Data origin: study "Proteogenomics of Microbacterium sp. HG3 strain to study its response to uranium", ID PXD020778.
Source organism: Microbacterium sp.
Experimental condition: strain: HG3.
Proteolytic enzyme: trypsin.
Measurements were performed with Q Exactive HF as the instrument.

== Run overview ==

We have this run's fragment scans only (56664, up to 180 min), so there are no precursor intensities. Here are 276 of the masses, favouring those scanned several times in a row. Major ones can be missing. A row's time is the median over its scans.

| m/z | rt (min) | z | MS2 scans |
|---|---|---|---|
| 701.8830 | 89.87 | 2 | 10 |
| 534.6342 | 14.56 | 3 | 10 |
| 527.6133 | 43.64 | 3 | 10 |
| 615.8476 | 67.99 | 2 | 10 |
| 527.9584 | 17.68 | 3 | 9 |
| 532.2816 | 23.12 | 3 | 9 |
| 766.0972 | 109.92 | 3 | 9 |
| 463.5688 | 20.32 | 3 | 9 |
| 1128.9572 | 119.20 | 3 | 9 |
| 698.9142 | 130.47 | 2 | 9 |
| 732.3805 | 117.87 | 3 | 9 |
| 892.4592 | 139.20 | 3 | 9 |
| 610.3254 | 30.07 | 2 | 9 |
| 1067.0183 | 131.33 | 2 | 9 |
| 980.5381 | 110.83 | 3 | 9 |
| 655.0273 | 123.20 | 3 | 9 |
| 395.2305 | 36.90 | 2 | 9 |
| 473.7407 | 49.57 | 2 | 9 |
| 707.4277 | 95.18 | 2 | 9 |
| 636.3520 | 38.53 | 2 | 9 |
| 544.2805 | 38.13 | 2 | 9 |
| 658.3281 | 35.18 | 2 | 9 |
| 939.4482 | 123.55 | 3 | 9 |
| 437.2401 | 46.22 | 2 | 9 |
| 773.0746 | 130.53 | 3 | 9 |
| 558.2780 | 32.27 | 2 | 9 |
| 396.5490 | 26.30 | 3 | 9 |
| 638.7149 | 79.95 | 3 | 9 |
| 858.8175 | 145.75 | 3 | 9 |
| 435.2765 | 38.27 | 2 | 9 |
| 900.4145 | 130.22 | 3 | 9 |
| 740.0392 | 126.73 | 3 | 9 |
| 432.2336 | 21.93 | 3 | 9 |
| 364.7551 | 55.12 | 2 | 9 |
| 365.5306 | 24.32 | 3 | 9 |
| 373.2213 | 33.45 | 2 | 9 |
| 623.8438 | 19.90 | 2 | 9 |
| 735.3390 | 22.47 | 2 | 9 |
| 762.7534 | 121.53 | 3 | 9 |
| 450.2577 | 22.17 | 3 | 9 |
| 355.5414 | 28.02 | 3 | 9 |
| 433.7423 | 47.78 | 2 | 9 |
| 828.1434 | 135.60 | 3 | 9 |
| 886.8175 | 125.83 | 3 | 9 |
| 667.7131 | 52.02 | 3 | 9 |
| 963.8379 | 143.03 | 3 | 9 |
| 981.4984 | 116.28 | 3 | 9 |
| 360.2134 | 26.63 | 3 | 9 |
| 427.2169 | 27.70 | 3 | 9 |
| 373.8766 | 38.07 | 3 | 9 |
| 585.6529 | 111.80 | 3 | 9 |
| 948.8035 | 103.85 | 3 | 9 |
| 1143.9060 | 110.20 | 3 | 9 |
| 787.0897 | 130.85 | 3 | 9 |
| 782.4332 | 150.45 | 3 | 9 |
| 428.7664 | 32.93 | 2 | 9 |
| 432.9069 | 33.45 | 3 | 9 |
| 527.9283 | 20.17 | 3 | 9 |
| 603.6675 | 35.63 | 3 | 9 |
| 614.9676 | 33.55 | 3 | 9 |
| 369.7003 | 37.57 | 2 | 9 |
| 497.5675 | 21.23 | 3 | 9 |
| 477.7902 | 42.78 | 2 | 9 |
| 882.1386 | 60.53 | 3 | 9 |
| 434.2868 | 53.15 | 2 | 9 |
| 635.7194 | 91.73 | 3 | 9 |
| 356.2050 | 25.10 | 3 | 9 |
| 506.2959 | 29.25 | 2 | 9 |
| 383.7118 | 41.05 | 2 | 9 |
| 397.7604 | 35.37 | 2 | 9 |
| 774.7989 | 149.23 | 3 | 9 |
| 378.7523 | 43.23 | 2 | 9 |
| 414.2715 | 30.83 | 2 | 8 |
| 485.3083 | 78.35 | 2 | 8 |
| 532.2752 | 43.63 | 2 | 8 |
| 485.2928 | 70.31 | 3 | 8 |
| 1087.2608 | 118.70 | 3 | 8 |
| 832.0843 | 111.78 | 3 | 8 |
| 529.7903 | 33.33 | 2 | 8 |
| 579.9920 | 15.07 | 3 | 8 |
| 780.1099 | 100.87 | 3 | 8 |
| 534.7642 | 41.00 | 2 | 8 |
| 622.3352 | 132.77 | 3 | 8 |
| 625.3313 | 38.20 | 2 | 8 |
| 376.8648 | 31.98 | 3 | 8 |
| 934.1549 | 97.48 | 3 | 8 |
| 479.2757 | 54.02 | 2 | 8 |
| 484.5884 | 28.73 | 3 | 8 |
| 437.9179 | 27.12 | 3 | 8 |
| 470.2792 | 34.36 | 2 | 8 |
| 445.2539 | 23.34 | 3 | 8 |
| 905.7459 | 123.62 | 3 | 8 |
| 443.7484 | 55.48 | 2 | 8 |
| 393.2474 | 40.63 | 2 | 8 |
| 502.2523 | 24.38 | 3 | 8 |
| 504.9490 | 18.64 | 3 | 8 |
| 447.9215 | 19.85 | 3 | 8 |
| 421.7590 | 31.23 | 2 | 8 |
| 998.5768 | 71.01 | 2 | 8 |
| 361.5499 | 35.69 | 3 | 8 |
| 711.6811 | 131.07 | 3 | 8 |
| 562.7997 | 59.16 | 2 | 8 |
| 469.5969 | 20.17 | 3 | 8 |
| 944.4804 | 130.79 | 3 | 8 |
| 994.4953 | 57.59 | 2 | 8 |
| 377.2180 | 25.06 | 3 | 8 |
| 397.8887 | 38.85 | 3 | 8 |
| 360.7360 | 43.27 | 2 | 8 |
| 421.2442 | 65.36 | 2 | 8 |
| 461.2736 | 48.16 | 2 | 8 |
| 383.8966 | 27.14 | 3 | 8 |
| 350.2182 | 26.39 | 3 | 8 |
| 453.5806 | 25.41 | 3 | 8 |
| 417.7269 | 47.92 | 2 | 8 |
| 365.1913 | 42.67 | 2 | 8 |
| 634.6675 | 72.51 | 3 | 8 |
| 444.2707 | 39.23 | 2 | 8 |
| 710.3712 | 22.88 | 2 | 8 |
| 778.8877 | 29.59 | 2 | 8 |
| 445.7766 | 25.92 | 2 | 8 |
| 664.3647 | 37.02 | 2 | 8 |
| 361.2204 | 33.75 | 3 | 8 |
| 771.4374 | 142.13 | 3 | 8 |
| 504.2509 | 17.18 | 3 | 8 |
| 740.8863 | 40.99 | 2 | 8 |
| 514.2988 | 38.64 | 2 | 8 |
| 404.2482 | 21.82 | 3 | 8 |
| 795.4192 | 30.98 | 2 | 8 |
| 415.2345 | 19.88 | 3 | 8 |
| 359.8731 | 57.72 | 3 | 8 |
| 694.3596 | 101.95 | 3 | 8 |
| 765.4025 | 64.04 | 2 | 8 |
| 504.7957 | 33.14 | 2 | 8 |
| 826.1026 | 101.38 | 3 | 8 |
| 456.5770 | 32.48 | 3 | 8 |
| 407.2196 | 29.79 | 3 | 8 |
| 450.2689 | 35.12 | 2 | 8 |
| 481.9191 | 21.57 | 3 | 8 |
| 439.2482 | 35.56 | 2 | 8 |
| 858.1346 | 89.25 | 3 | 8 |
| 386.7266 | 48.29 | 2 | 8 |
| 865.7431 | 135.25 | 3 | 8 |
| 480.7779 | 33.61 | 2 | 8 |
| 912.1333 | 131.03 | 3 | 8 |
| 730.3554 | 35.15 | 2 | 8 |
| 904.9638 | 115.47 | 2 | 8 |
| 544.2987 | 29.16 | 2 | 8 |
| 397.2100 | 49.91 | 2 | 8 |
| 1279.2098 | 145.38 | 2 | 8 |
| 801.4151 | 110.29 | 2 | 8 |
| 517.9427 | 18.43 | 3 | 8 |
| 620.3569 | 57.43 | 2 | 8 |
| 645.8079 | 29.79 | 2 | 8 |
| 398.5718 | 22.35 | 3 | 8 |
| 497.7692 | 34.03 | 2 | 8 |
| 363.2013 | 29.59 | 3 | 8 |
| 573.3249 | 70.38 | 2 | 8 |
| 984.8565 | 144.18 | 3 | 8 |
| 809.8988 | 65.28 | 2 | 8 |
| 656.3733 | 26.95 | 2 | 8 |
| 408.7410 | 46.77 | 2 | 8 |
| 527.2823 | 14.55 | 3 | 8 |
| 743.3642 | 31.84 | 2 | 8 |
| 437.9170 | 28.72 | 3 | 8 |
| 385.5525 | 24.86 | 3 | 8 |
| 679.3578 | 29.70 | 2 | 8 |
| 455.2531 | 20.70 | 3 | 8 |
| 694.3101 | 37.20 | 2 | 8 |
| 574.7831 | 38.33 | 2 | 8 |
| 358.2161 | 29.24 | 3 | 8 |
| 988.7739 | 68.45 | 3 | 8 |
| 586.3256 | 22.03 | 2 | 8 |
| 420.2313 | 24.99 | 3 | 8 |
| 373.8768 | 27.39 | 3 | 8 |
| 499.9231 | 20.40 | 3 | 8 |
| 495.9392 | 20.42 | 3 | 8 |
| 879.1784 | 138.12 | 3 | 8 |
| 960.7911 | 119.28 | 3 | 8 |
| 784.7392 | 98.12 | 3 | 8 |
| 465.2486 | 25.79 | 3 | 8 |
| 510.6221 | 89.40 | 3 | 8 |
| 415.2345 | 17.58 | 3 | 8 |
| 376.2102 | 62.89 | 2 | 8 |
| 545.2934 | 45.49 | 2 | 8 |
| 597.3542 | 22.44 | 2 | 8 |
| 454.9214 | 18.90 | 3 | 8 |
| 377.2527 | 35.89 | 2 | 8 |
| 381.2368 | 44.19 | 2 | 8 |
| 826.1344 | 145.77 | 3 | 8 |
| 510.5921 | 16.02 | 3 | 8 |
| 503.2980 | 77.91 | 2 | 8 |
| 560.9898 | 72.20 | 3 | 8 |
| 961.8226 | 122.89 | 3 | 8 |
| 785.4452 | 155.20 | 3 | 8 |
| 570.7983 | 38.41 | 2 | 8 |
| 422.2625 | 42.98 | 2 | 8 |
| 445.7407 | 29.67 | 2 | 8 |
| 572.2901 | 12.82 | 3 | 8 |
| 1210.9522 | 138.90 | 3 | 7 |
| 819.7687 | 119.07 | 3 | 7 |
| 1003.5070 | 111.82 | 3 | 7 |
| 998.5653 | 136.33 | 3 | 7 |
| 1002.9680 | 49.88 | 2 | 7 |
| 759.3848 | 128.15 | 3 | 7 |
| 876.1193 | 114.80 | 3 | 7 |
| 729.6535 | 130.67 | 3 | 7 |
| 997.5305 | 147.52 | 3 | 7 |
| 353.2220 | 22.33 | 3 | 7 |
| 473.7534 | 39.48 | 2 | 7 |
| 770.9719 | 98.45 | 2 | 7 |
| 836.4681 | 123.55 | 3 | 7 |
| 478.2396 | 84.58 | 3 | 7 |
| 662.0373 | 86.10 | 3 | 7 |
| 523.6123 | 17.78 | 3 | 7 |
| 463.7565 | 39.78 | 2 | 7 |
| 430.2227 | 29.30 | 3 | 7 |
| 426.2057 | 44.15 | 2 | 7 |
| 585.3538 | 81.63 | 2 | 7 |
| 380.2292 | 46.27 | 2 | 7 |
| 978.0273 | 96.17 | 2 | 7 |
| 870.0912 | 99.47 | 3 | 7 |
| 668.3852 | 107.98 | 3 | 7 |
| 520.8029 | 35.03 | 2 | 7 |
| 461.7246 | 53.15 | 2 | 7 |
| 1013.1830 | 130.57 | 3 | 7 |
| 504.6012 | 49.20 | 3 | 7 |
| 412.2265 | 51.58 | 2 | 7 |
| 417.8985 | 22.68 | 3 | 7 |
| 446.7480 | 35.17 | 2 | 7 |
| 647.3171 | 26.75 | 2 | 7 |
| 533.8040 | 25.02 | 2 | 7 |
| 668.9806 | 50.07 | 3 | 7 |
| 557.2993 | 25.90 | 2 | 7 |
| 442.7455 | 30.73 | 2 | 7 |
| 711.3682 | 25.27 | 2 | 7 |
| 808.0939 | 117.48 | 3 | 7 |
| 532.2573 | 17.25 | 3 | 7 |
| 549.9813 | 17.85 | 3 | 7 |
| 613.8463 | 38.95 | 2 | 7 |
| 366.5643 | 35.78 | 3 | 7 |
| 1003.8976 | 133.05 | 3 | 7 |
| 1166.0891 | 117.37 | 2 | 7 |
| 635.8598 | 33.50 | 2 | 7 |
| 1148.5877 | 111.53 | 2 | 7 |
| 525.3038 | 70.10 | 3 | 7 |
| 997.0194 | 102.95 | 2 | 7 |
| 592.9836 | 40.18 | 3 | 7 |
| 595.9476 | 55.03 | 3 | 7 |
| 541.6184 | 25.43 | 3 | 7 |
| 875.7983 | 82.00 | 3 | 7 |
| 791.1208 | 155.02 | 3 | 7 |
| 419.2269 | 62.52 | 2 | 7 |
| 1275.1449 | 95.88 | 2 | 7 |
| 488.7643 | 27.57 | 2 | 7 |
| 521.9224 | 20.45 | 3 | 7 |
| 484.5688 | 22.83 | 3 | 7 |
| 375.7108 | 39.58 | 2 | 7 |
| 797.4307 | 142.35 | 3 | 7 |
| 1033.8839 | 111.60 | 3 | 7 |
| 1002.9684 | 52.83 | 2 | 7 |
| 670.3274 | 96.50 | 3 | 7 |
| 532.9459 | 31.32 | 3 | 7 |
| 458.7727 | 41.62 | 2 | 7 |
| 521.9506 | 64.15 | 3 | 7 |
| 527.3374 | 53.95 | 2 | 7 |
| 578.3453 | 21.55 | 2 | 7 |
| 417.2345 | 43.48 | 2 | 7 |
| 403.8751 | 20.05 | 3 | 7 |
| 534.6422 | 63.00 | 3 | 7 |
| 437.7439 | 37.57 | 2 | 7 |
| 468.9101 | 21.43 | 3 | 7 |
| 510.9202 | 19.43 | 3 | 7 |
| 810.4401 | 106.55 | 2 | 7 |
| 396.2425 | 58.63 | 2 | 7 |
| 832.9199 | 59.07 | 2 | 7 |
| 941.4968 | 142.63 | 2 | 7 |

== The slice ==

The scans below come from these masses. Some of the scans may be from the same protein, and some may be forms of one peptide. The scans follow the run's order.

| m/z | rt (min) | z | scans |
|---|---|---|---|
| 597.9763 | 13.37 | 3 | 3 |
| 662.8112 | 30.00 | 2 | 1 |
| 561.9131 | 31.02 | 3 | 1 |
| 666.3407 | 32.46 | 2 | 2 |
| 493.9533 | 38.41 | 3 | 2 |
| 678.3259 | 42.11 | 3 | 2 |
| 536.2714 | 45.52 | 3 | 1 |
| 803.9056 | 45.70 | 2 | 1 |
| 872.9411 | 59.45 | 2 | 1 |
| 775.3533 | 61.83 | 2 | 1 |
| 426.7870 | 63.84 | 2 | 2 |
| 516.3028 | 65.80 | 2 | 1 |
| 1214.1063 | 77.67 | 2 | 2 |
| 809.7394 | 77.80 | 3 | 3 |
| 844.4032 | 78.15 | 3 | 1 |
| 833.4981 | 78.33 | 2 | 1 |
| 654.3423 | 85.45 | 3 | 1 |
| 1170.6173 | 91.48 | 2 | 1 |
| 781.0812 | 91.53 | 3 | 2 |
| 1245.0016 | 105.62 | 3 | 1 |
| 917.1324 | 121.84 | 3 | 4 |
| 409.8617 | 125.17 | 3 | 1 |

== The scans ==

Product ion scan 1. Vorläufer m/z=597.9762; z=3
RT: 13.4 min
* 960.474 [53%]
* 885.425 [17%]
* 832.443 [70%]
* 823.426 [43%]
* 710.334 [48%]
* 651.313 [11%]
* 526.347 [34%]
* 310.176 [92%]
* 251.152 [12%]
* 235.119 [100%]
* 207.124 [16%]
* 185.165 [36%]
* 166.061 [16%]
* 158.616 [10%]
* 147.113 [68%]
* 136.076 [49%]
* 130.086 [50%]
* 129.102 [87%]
Rank 1: VLGGRDPHHIAEAEYK 0.90
Source protein: Imidazoleglycerol-phosphate dehydratase (hisB, A0A147F3L5, Microbacterium testaceum)
Annotated peaks:
  129.10 y1-18
  130.09 y1-17
  136.08 Imm-Y
  147.11 y1
  185.17 a2
  207.12 internal PH-28
  235.12 internal PH
  251.15 internal HI
  310.18 y2
  710.33 y6
  823.43 y7
  832.44 b8
  960.47 y8

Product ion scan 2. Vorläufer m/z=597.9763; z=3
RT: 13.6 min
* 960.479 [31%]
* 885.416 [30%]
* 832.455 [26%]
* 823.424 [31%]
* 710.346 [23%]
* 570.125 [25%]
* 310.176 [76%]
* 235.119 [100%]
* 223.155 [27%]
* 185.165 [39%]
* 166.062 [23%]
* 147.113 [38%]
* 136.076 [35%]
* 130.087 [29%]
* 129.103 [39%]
The same precursor as scan 1 and at about the same time. Recurring here: scan 1's b8, y1, y2, y6, y7 and y8.
Rank 1: VLGGRDPHHIAEAEYK 0.90
Source protein: Imidazoleglycerol-phosphate dehydratase (hisB, A0A147F3L5, Microbacterium testaceum)
Annotated peaks:
  129.10 y1-18
  130.09 y1-17
  136.08 Imm-Y
  147.11 y1
  185.17 a2
  235.12 internal PH
  310.18 y2
  710.35 y6
  823.42 y7
  832.46 b8
  960.48 y8

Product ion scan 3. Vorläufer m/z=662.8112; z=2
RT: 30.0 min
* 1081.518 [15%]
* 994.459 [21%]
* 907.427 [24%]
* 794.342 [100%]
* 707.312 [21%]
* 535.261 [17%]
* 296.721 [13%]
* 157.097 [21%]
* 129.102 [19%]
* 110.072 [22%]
Rank 1: VGSSSISGDSSWR 0.99
Annotated peaks:
  129.10 a2
  157.10 b2
  535.26 y4
  707.31 y6
  794.34 y7
  907.43 y8
  994.46 y9

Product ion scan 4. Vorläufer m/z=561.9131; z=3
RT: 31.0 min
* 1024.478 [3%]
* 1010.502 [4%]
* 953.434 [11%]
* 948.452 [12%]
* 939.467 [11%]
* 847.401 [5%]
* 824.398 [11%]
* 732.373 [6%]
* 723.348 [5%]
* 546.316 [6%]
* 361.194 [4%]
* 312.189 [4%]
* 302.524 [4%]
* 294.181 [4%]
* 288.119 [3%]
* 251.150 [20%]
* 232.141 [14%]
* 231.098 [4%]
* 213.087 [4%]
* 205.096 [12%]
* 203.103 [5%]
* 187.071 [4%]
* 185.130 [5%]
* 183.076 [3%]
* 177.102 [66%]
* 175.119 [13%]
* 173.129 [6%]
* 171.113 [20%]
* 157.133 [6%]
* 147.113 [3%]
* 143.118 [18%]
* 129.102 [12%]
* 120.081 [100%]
Rank 1: GFDGETETDADGKWR 0.99
Annotated peaks:
  120.08 Imm-F
  175.12 y1
  177.10 a2
  187.07 internal GE
  203.10 internal ET-28
  205.10 b2
  213.09 internal ET-18
  231.10 internal ET
  288.12 internal GET
  361.19 y2
  546.32 y4
  732.37 y6
  847.40 y7
  948.45 y8

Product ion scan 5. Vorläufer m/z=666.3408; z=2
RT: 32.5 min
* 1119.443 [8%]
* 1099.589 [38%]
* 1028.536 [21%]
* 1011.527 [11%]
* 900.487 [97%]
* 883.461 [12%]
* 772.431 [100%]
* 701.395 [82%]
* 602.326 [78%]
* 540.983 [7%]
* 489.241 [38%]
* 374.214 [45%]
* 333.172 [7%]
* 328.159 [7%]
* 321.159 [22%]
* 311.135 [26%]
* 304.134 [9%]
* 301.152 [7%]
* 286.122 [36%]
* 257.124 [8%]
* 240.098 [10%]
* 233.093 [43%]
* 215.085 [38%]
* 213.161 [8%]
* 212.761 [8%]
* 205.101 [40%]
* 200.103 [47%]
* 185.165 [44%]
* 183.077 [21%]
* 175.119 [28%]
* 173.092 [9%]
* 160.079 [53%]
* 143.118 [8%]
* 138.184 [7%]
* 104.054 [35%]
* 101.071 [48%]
Rank 1: MTAQQAVIDQAR 0.99
Source protein: DUF4407 domain-containing protein (PWF71_15325, A0AAJ5VAG6, Microbacterium maritypicum)
Annotated peaks:
  101.07 Imm-Q
  104.05 Imm-M
  173.09 internal TA
  175.12 y1
  185.17 internal VI-28
  200.10 internal AQ
  205.10 a2
  213.16 internal VI
  215.09 b2-18
  233.09 b2
  257.12 internal QQ
  286.12 b3-18
  301.15 internal TAQ
  304.13 b3
  328.16 internal AQQ
  374.21 y3
  489.24 y4
  602.33 y5
  701.40 y6
  772.43 y7
  883.46 y8-17
  900.49 y8
  1011.53 y9-17
  1028.54 y9
  1099.59 y10

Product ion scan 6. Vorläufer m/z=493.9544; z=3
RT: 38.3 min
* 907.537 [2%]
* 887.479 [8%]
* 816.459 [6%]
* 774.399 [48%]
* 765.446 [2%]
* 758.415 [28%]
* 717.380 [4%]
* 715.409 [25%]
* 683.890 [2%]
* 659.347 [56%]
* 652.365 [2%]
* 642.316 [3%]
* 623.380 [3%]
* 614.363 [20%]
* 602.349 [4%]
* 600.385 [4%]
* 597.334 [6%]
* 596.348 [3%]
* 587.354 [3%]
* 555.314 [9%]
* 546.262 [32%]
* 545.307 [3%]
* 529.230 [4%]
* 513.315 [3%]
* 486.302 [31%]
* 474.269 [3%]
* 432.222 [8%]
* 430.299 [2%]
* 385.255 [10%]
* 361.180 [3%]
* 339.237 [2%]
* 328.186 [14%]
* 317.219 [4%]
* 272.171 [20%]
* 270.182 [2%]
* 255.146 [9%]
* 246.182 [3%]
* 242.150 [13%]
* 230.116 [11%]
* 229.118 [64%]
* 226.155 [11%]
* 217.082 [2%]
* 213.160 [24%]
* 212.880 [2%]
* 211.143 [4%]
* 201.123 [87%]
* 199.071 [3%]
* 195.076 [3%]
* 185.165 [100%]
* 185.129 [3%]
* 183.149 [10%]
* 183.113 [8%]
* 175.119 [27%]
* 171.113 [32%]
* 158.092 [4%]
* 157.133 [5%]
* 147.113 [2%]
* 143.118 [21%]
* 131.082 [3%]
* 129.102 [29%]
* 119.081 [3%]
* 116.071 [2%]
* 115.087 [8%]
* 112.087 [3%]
Rank 1: PKISEPLTQTLPR 0.99
Annotated peaks:
  112.09 Imm-R-17
  158.09 y1-17
  175.12 y1
  226.16 b2
  255.15 y2-17
  272.17 y2
  339.24 b3
  385.26 y3
  486.30 y4
  555.31 b5
  596.35 y5-18
  597.33 y5-17
  614.36 y5
  652.37 b6
  715.41 y6
  765.45 b7
  907.54 y8-18

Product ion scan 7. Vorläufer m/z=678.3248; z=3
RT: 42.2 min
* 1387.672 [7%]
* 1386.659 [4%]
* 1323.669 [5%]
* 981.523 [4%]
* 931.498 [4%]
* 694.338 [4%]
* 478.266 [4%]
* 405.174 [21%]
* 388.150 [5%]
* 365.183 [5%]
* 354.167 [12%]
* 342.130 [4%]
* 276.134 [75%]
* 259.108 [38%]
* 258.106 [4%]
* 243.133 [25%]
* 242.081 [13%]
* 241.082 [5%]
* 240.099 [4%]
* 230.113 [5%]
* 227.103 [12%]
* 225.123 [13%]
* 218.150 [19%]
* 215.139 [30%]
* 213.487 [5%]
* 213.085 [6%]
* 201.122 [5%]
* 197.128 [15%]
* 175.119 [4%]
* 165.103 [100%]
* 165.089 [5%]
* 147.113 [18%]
Rank 1: FQELEPDENPRAELM(ox)AK 0.99
Source protein: DnaJ domain-containing protein (F6W70_00845, A0AAD3X2F8, Microbacterium maritypicum)
Annotated peaks:
  147.11 y1
  201.12 y2-17
  213.09 internal PD
  215.14 internal EL-28
  218.15 y2
  225.12 internal EL-18
  227.10 internal EP
  230.11 internal QE-28
  243.13 internal EL
  258.11 internal QE
  259.11 b2-17
  276.13 b2
  342.13 internal EPD
  365.18 y3
  388.15 b3-17
  405.17 b3
  478.27 y4
  931.50 y8
  1386.66 y12
  1387.67 y12 13C

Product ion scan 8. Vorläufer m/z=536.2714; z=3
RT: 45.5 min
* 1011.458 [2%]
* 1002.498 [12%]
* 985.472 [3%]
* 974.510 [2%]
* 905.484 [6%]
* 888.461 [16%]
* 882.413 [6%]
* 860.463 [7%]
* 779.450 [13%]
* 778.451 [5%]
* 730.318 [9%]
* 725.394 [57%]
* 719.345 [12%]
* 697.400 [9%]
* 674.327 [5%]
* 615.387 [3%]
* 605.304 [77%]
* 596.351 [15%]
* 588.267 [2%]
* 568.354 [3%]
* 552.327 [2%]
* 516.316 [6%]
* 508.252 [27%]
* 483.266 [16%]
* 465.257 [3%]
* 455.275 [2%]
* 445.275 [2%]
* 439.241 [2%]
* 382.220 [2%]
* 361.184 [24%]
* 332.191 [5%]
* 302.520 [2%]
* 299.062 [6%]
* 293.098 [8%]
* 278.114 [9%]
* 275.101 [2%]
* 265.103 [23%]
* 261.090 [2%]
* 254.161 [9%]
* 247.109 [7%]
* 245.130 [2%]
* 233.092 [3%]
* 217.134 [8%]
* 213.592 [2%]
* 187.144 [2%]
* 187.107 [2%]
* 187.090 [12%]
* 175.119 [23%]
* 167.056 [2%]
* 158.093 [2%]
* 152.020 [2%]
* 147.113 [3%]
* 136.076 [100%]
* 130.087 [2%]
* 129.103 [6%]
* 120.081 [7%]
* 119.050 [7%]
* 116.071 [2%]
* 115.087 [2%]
Rank 1: RPQTLEYNPFGER 0.99
Annotated peaks:
  120.08 Imm-F
  136.08 Imm-Y
  158.09 y1-17
  175.12 y1
  217.13 internal PF-28
  245.13 internal PF
  254.16 b2
  278.11 internal YN
  361.18 y3
  382.22 b3
  455.28 a4
  465.26 b4-18
  483.27 b4
  508.25 y4
  568.35 a5
  596.35 b5
  605.30 y5
  697.40 a6
  719.35 y6
  725.39 b6
  860.46 a7
  882.41 y7
  888.46 b7
  974.51 a8
  985.47 b8-17
  1002.50 b8
  1011.46 y8

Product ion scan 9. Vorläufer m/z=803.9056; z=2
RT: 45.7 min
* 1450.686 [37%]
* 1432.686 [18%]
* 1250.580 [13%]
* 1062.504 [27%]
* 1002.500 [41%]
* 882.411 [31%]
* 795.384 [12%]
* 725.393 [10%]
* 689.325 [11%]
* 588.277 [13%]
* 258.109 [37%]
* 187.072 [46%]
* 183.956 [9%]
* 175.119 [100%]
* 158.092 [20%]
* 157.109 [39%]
Same neutral mass as scan 8, at another charge and at about the same time. Recurring here: scan 8's b6, b8, y1 and y7.
Rank 1: RPQTLEYNPFGER 0.90
Annotated peaks:
  157.11 y1-18
  158.09 y1-17
  175.12 y1
  187.07 internal GE
  588.28 y5-17
  725.39 b6
  795.38 prec-17^2
  882.41 y7
  1002.50 b8
  1432.69 b12
  1450.69 y12

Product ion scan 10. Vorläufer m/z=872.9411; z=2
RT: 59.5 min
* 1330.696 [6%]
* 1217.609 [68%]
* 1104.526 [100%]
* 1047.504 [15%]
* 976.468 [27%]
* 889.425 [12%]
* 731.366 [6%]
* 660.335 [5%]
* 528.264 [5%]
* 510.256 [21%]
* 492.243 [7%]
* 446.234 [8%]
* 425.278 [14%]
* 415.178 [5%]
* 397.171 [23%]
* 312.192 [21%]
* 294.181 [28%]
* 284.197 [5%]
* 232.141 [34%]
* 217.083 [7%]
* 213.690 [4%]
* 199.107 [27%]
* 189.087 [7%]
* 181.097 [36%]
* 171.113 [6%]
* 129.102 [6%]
Rank 1: SEPTIIGASSAAVDVDGR 0.99
Annotated peaks:
  171.11 internal IG
  181.10 internal PT-18
  189.09 a2
  199.11 internal PT
  217.08 b2
  232.14 y2
  284.20 internal IIG
  294.18 internal PTI-18
  312.19 internal PTI
  397.17 b4-18
  415.18 b4
  425.28 internal PTII
  446.23 y4
  510.26 b5-18
  528.26 b5
  660.34 y6
  731.37 y7
  976.47 y10
  1047.50 y11
  1104.53 y12
  1217.61 y13
  1330.70 y14

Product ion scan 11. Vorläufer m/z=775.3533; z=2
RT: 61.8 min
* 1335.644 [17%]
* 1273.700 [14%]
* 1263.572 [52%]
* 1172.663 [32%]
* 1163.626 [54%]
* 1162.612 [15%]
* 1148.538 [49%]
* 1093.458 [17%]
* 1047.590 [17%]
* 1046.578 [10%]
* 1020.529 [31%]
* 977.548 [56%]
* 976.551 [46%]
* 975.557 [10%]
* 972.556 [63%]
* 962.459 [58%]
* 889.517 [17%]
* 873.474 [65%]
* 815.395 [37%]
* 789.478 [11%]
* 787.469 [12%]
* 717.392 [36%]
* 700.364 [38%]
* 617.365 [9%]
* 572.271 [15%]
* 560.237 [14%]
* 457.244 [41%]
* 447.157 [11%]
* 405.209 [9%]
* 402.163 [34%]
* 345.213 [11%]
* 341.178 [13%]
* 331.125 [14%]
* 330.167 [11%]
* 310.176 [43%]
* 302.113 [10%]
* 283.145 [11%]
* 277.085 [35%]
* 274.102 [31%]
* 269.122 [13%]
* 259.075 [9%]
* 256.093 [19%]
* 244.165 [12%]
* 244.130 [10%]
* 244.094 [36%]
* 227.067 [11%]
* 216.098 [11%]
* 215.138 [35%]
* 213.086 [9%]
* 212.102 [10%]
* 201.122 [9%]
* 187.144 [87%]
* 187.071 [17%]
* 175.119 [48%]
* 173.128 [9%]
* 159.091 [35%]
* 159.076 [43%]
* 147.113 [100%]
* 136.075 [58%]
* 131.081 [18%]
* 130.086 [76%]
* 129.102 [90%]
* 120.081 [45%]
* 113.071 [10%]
Rank 1: ASQDWFDKDFYK 0.99
Source protein: DnaJ domain-containing protein (F6W70_00845, A0AAD3X2F8, Microbacterium maritypicum)
Annotated peaks:
  120.08 Imm-F
  129.10 y1-18
  130.09 y1-17
  131.08 a2
  136.08 Imm-Y
  147.11 y1
  159.08 b2
  159.09 Imm-W
  216.10 internal SQ
  244.09 internal QD
  244.13 internal DK
  269.12 b3-18
  302.11 internal DW
  310.18 y2
  331.13 internal SQD
  402.16 b4
  457.24 y3
  572.27 y4
  700.36 y5
  815.40 y6
  962.46 y7
  1093.46 b9
  1148.54 y8
  1263.57 y9

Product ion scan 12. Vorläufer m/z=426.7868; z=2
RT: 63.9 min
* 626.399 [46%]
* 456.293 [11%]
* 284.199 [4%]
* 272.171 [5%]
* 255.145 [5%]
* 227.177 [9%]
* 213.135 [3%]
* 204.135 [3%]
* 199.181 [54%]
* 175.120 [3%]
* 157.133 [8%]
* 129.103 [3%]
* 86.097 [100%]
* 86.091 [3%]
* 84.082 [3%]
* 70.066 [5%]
Rank 1: LIGLAIPR 0.90; LLGLALPR 0.10
These differ only by I and L, which have the same mass.
Source protein: DUF4407 domain-containing protein (PWF71_15325, A0AAJ5VAG6, Microbacterium maritypicum)
Annotated peaks (first sequence):
  70.07 Imm-P
  86.10 Imm-L/I
  175.12 y1
  199.18 a2
  227.18 b2
  255.15 y2-17
  272.17 y2
  284.20 b3
  456.29 y4
  626.40 y6

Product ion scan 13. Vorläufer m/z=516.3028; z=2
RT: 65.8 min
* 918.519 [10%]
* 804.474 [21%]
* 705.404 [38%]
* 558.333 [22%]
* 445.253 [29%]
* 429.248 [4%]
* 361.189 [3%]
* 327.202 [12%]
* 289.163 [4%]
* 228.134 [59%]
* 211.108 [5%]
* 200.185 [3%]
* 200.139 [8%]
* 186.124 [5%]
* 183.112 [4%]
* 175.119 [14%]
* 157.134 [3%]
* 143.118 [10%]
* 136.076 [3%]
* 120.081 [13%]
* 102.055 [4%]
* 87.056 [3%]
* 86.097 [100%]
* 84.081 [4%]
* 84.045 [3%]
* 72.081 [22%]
Rank 1: INVFLGVGGR 0.99
Source protein: 4-(Cytidine 5'-diphospho)-2-C-methyl-D-erythritol kinase (NMQ05_12645, A0ACD4B358, Microbacterium maritypicum)
Annotated peaks:
  72.08 Imm-V
  86.10 Imm-L/I
  87.06 Imm-N
  120.08 Imm-F
  175.12 y1
  200.14 a2
  211.11 b2-17
  228.13 b2
  289.16 y3
  327.20 b3
  361.19 internal NVF
  445.25 y5
  558.33 y6
  705.40 y7
  804.47 y8
  918.52 y9

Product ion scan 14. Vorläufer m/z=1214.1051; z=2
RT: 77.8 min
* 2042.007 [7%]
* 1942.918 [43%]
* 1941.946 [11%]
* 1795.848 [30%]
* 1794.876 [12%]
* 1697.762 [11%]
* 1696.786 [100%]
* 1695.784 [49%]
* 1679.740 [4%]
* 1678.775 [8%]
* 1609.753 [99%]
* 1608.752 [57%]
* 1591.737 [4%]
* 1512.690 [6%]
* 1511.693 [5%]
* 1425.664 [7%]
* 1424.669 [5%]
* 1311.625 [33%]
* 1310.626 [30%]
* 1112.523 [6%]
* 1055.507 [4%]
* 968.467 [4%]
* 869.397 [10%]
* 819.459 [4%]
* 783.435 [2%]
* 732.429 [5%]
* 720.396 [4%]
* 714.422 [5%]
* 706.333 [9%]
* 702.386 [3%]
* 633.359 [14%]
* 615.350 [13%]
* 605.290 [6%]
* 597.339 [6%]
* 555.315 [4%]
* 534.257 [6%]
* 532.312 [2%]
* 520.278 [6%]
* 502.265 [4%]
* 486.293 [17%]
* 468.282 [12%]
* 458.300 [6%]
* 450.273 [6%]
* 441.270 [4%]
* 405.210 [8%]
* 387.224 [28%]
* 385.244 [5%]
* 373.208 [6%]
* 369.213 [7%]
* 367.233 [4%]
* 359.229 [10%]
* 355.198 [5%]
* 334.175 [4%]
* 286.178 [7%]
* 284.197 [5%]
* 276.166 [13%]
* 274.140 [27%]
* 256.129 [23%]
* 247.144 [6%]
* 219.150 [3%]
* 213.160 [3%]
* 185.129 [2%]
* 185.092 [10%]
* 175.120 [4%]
Rank 1: TTALVFVSPSNPTGSVYTAEETR 0.99
Annotated peaks:
  175.12 y1
  185.09 b2-18
  185.13 internal AL
  213.16 internal LV
  219.15 internal VF-28
  247.14 internal VF
  256.13 b3-18
  274.14 b3
  276.17 y2
  284.20 internal ALV
  286.18 internal TAL
  334.18 internal FVS
  359.23 a4
  369.21 b4-18
  385.24 internal TALV
  387.22 b4
  405.21 y3
  458.30 a5
  468.28 b5-18
  486.29 b5
  534.26 y4
  605.29 y5
  615.35 b6-18
  633.36 b6
  706.33 y6
  714.42 b7-18
  732.43 b7
  819.46 b8
  869.40 y7
  968.47 y8
  1055.51 y9
  1112.52 y10
  1310.63 y12
  1311.63 y12 13C
  1424.67 y13
  1425.66 y13 13C
  1511.69 y14
  1512.69 y14 13C
  1591.74 y15-17
  1608.75 y15
  1609.75 y15 13C
  1678.78 y16-17
  1695.78 y16
  1794.88 y17
  1941.95 y18

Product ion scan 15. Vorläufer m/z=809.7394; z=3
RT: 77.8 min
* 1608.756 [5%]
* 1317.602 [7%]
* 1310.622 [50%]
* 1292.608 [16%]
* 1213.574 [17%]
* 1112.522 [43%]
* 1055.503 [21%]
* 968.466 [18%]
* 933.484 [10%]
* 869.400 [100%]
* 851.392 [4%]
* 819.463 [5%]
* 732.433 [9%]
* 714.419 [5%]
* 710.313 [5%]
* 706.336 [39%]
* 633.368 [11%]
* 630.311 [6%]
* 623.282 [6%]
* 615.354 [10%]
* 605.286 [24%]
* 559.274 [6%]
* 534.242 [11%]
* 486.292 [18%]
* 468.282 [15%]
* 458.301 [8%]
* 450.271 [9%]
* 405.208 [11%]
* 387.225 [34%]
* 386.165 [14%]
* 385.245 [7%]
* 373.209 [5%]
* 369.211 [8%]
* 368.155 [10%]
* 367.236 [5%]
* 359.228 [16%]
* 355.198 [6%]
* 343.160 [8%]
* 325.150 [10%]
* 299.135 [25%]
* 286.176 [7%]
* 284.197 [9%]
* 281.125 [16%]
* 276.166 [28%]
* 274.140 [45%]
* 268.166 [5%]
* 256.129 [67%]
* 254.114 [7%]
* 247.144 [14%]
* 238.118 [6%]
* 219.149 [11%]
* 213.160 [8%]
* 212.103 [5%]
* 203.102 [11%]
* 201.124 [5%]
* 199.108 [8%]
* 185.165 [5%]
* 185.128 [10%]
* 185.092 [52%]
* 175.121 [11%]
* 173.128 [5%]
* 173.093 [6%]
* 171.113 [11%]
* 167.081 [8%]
Same neutral mass as scan 14, at another charge and at about the same time. Shared peaks include scan 14's y5, y6, y7, y8, y9, y10, y12 and y15.
Rank 1: TTALVFVSPSNPTGSVYTAEETR 0.99
Annotated peaks:
  171.11 internal PT-28
  173.09 internal TA
  175.12 y1
  185.09 b2-18
  185.13 internal AL
  185.17 internal LV-28
  199.11 internal PT
  203.10 b2
  212.10 internal NP
  213.16 internal LV
  219.15 internal VF-28
  247.14 internal VF
  256.13 b3-18
  268.17 internal TAL-18
  274.14 b3
  276.17 y2
  281.13 internal PSN-18
  284.20 internal ALV
  286.18 internal TAL
  299.14 internal PSN
  343.16 internal PTGS
  359.23 a4
  369.21 b4-18
  385.25 internal TALV
  386.17 internal SPSN
  387.23 b4
  405.21 y3
  468.28 b5-18
  486.29 b5
  605.29 y5
  615.35 b6-18
  633.37 b6
  706.34 y6
  714.42 b7-18
  732.43 b7
  819.46 b8
  851.39 y7-18
  869.40 y7
  968.47 y8
  1055.50 y9
  1112.52 y10
  1213.57 y11
  1292.61 y12-18
  1310.62 y12
  1608.76 y15

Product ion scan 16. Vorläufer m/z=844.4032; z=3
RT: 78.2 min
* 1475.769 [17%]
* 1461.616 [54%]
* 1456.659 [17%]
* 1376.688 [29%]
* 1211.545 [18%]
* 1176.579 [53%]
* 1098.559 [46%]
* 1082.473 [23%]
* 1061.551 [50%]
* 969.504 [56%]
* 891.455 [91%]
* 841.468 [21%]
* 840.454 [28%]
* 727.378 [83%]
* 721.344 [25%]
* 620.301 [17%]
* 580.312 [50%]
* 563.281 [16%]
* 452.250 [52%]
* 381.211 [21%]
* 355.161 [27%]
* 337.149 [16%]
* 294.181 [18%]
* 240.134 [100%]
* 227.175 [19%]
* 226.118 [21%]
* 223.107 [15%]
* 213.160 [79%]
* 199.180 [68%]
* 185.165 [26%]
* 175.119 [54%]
Rank 1: EKDALDKFQDENEELFQASFK 0.90
Annotated peaks:
  240.13 b2-18
  294.18 y2
  355.16 b3-18
  381.21 y3
  452.25 y4
  563.28 y5-17
  580.31 y5
  727.38 y6
  840.45 y7
  969.50 y8
  1456.66 y12

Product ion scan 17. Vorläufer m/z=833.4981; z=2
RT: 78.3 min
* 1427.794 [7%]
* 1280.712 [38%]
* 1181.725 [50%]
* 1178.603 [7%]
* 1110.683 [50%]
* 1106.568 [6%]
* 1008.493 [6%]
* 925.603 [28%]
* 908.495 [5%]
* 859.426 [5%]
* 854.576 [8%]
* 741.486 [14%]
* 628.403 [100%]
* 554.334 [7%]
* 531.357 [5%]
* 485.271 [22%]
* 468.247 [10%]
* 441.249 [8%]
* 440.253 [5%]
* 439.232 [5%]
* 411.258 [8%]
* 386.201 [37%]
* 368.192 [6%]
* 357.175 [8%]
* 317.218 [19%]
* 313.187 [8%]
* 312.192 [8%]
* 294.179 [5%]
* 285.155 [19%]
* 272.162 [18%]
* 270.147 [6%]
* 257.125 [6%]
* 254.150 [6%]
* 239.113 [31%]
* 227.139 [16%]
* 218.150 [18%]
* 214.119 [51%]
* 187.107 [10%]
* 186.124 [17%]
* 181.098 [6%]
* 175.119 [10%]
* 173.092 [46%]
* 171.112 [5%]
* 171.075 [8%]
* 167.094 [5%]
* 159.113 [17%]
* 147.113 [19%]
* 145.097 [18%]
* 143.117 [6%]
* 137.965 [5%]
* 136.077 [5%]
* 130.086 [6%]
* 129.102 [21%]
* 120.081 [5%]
Rank 1: TAVNVAGQALIPTIVAK 0.99
Source protein: Dicarboxylate/amino acid:cation symporter (NMQ05_15715, A0ACD4B4E3, Microbacterium maritypicum)
Annotated peaks:
  129.10 y1-18
  130.09 y1-17
  143.12 internal AV-28
  145.10 a2
  147.11 y1
  171.11 internal AV
  173.09 b2
  186.12 internal VN-28
  214.12 internal VN
  218.15 y2
  254.15 b3-18
  257.13 internal AGQ
  272.16 b3
  285.16 internal AVN
  294.18 internal IPT-18
  312.19 internal IPT
  313.19 internal VNV
  317.22 y3
  368.19 b4-18
  386.20 b4
  411.26 internal PTIV
  468.25 b5-17
  485.27 b5
  628.40 y6
  741.49 y7
  854.58 y8
  925.60 y9
  1110.68 y11
  1181.73 y12

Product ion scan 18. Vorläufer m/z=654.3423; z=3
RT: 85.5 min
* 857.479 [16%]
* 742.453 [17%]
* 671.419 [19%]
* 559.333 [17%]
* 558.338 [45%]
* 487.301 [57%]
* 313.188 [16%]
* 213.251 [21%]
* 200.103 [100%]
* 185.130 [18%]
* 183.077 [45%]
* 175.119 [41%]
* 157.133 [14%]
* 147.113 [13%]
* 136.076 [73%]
Rank 1: AQLAEAQQTYDALAAQLR 0.90
Source protein: DUF4407 domain-containing protein (PWF71_15325, A0AAJ5VAG6, Microbacterium maritypicum)
Annotated peaks:
  136.08 Imm-Y
  157.13 internal LA-28
  175.12 y1
  183.08 b2-17
  185.13 internal LA
  200.10 b2
  313.19 b3
  487.30 y4
  558.34 y5
  671.42 y6
  742.45 y7
  857.48 y8

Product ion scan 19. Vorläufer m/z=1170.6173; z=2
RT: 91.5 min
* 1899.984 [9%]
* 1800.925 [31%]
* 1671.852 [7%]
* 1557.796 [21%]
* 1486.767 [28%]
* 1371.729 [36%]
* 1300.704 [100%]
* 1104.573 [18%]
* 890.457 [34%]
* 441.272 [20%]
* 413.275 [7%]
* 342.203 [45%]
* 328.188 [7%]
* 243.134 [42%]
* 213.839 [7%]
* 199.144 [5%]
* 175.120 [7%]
Rank 1: LEVVVENADAPVTISC(cam)QLLNR 0.99
Annotated peaks:
  175.12 y1
  199.14 internal VV
  243.13 b2
  328.19 internal EVV
  342.20 b3
  413.28 a4
  441.27 b4
  890.46 y7
  1104.57 y9
  1300.70 y11
  1371.73 y12
  1486.77 y13
  1557.80 y14
  1671.85 y15
  1800.93 y16
  1899.98 y17

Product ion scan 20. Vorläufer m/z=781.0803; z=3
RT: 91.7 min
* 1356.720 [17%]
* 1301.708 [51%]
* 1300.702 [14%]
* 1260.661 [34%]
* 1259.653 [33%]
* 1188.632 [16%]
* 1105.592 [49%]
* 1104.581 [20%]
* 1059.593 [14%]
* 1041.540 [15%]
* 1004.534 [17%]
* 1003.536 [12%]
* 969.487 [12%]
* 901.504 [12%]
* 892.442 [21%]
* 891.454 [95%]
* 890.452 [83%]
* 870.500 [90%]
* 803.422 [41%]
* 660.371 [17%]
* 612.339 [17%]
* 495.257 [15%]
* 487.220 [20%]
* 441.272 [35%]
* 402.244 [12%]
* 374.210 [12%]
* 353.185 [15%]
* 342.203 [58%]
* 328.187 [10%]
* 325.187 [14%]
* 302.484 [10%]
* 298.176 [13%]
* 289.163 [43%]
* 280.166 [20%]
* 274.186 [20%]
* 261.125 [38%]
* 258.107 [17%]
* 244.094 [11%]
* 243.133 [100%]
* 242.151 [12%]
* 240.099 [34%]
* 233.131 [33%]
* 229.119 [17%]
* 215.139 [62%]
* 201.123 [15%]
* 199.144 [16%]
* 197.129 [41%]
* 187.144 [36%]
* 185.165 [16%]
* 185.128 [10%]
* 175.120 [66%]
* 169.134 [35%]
Rank 1: LEVVVENADAPVTISC(cam)QLLNR as its M+1 isotope 0.98
Annotated peaks:
  175.12 y1
  215.14 a2
  243.13 b2
  258.11 internal ADA
  280.17 internal PVT-18
  289.16 y2
  298.18 internal PVT
  328.19 internal EVV
  342.20 b3
  402.24 y3
  441.27 b4
  803.42 y6
  890.45 y7
  891.45 y7 13C
  892.44 y16-17^2
  969.49 b9
  1003.54 y8
  1004.53 y8 13C
  1104.58 y9
  1105.59 y9 13C
  1300.70 y11
  1301.71 y11 13C

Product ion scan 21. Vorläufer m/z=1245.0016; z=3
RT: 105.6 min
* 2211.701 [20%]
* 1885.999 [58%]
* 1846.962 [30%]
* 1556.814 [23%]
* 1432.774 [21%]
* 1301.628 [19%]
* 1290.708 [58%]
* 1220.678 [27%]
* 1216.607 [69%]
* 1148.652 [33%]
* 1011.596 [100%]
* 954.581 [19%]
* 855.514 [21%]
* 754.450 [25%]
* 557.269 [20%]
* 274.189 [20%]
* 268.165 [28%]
Rank 1: IEAWGPLGQGKYDLFGIPAVADAAAAHGVTPAQAVLR as its M+2 isotope 0.90
Annotated peaks:
  268.17 internal GPL
  557.27 b5
  754.45 y7
  855.51 y8
  954.58 y9
  1011.60 y10
  1148.65 y11
  1290.71 y13
  1432.77 y15
  1886.00 y20

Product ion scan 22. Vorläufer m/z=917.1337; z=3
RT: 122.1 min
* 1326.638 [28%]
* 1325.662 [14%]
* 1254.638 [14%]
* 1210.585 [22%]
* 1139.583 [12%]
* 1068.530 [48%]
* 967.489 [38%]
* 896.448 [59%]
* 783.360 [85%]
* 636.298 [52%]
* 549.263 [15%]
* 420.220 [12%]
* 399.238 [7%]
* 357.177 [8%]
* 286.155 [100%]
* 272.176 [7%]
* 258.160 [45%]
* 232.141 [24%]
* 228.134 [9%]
Rank 1: VWLNEIIERDGVDAATALFSESTGR 0.99
Annotated peaks:
  228.13 internal LN
  232.14 y2
  258.16 a2
  286.16 b2
  357.18 internal LNE
  399.24 b3
  420.22 y4
  549.26 y5
  636.30 y6
  783.36 y7
  896.45 y8
  967.49 y9
  1068.53 y10
  1139.58 y11
  1210.59 y12
  1325.66 b11

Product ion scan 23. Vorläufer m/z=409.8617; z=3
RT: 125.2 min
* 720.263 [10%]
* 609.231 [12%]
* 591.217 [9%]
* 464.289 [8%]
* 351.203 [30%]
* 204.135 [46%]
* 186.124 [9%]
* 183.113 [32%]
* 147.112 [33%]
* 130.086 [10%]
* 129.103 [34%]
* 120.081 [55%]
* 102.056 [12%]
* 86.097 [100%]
Rank 1: TTTSQMTSWGK 0.60
Annotated peaks:
  129.10 y1-18
  130.09 y1-17
  147.11 y1
  186.12 y2-18
  204.14 y2

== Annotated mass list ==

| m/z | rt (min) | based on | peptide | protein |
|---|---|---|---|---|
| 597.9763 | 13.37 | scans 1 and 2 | VLGGRDPHHIAEAEYK | hisB |
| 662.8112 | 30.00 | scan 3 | VGSSSISGDSSWR | - |
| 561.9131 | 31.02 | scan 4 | GFDGETETDADGKWR | - |
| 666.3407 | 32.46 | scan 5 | MTAQQAVIDQAR | DUF4407 domain-containing protein (A0AAJ5VAG6) |
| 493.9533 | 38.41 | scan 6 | PKISEPLTQTLPR | - |
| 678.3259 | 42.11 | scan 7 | FQELEPDENPRAELM(ox)AK | DnaJ domain-containing protein (A0AAD3X2F8) |
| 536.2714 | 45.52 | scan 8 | RPQTLEYNPFGER | - |
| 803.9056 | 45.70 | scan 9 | RPQTLEYNPFGER | - |
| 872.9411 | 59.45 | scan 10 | SEPTIIGASSAAVDVDGR | - |
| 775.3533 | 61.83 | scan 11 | ASQDWFDKDFYK | DnaJ domain-containing protein (A0AAD3X2F8) |
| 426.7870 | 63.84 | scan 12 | LIGLAIPR | DUF4407 domain-containing protein (A0AAJ5VAG6) |
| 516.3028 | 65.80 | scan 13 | INVFLGVGGR | 4-(Cytidine 5'-diphospho)-2-C-methyl-D-erythritol kinase (A0ACD4B358) |
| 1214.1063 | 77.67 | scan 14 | TTALVFVSPSNPTGSVYTAEETR | - |
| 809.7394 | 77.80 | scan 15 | TTALVFVSPSNPTGSVYTAEETR | - |
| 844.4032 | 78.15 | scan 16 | EKDALDKFQDENEELFQASFK | - |
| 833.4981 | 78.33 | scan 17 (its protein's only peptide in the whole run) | TAVNVAGQALIPTIVAK | Dicarboxylate/amino acid:cation symporter (A0ACD4B4E3) (rests on one peptide) |
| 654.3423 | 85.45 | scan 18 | AQLAEAQQTYDALAAQLR | DUF4407 domain-containing protein (A0AAJ5VAG6) |
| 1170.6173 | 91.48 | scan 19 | LEVVVENADAPVTISC(cam)QLLNR | - |
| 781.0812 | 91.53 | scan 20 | LEVVVENADAPVTISC(cam)QLLNR as its M+1 isotope | - |
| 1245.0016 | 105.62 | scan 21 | IEAWGPLGQGKYDLFGIPAVADAAAAHGVTPAQAVLR as its M+2 isotope | - |
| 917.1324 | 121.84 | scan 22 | VWLNEIIERDGVDAATALFSESTGR | - |
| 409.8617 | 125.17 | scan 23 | TTTSQMTSWGK (uncertain) | - |

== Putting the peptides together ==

- Scans 5, 12 and 18: 3 peptides of DUF4407 domain-containing protein (PWF71_15325, A0AAJ5VAG6, Microbacterium maritypicum). These scans cover residues 183-190, 285-296 and 329-346 of its 541 residues.
- Scans 7 and 11: 2 peptides of DnaJ domain-containing protein (F6W70_00845, A0AAD3X2F8, Microbacterium maritypicum). These scans cover residues 2-13 and 308-324 of its 327 residues.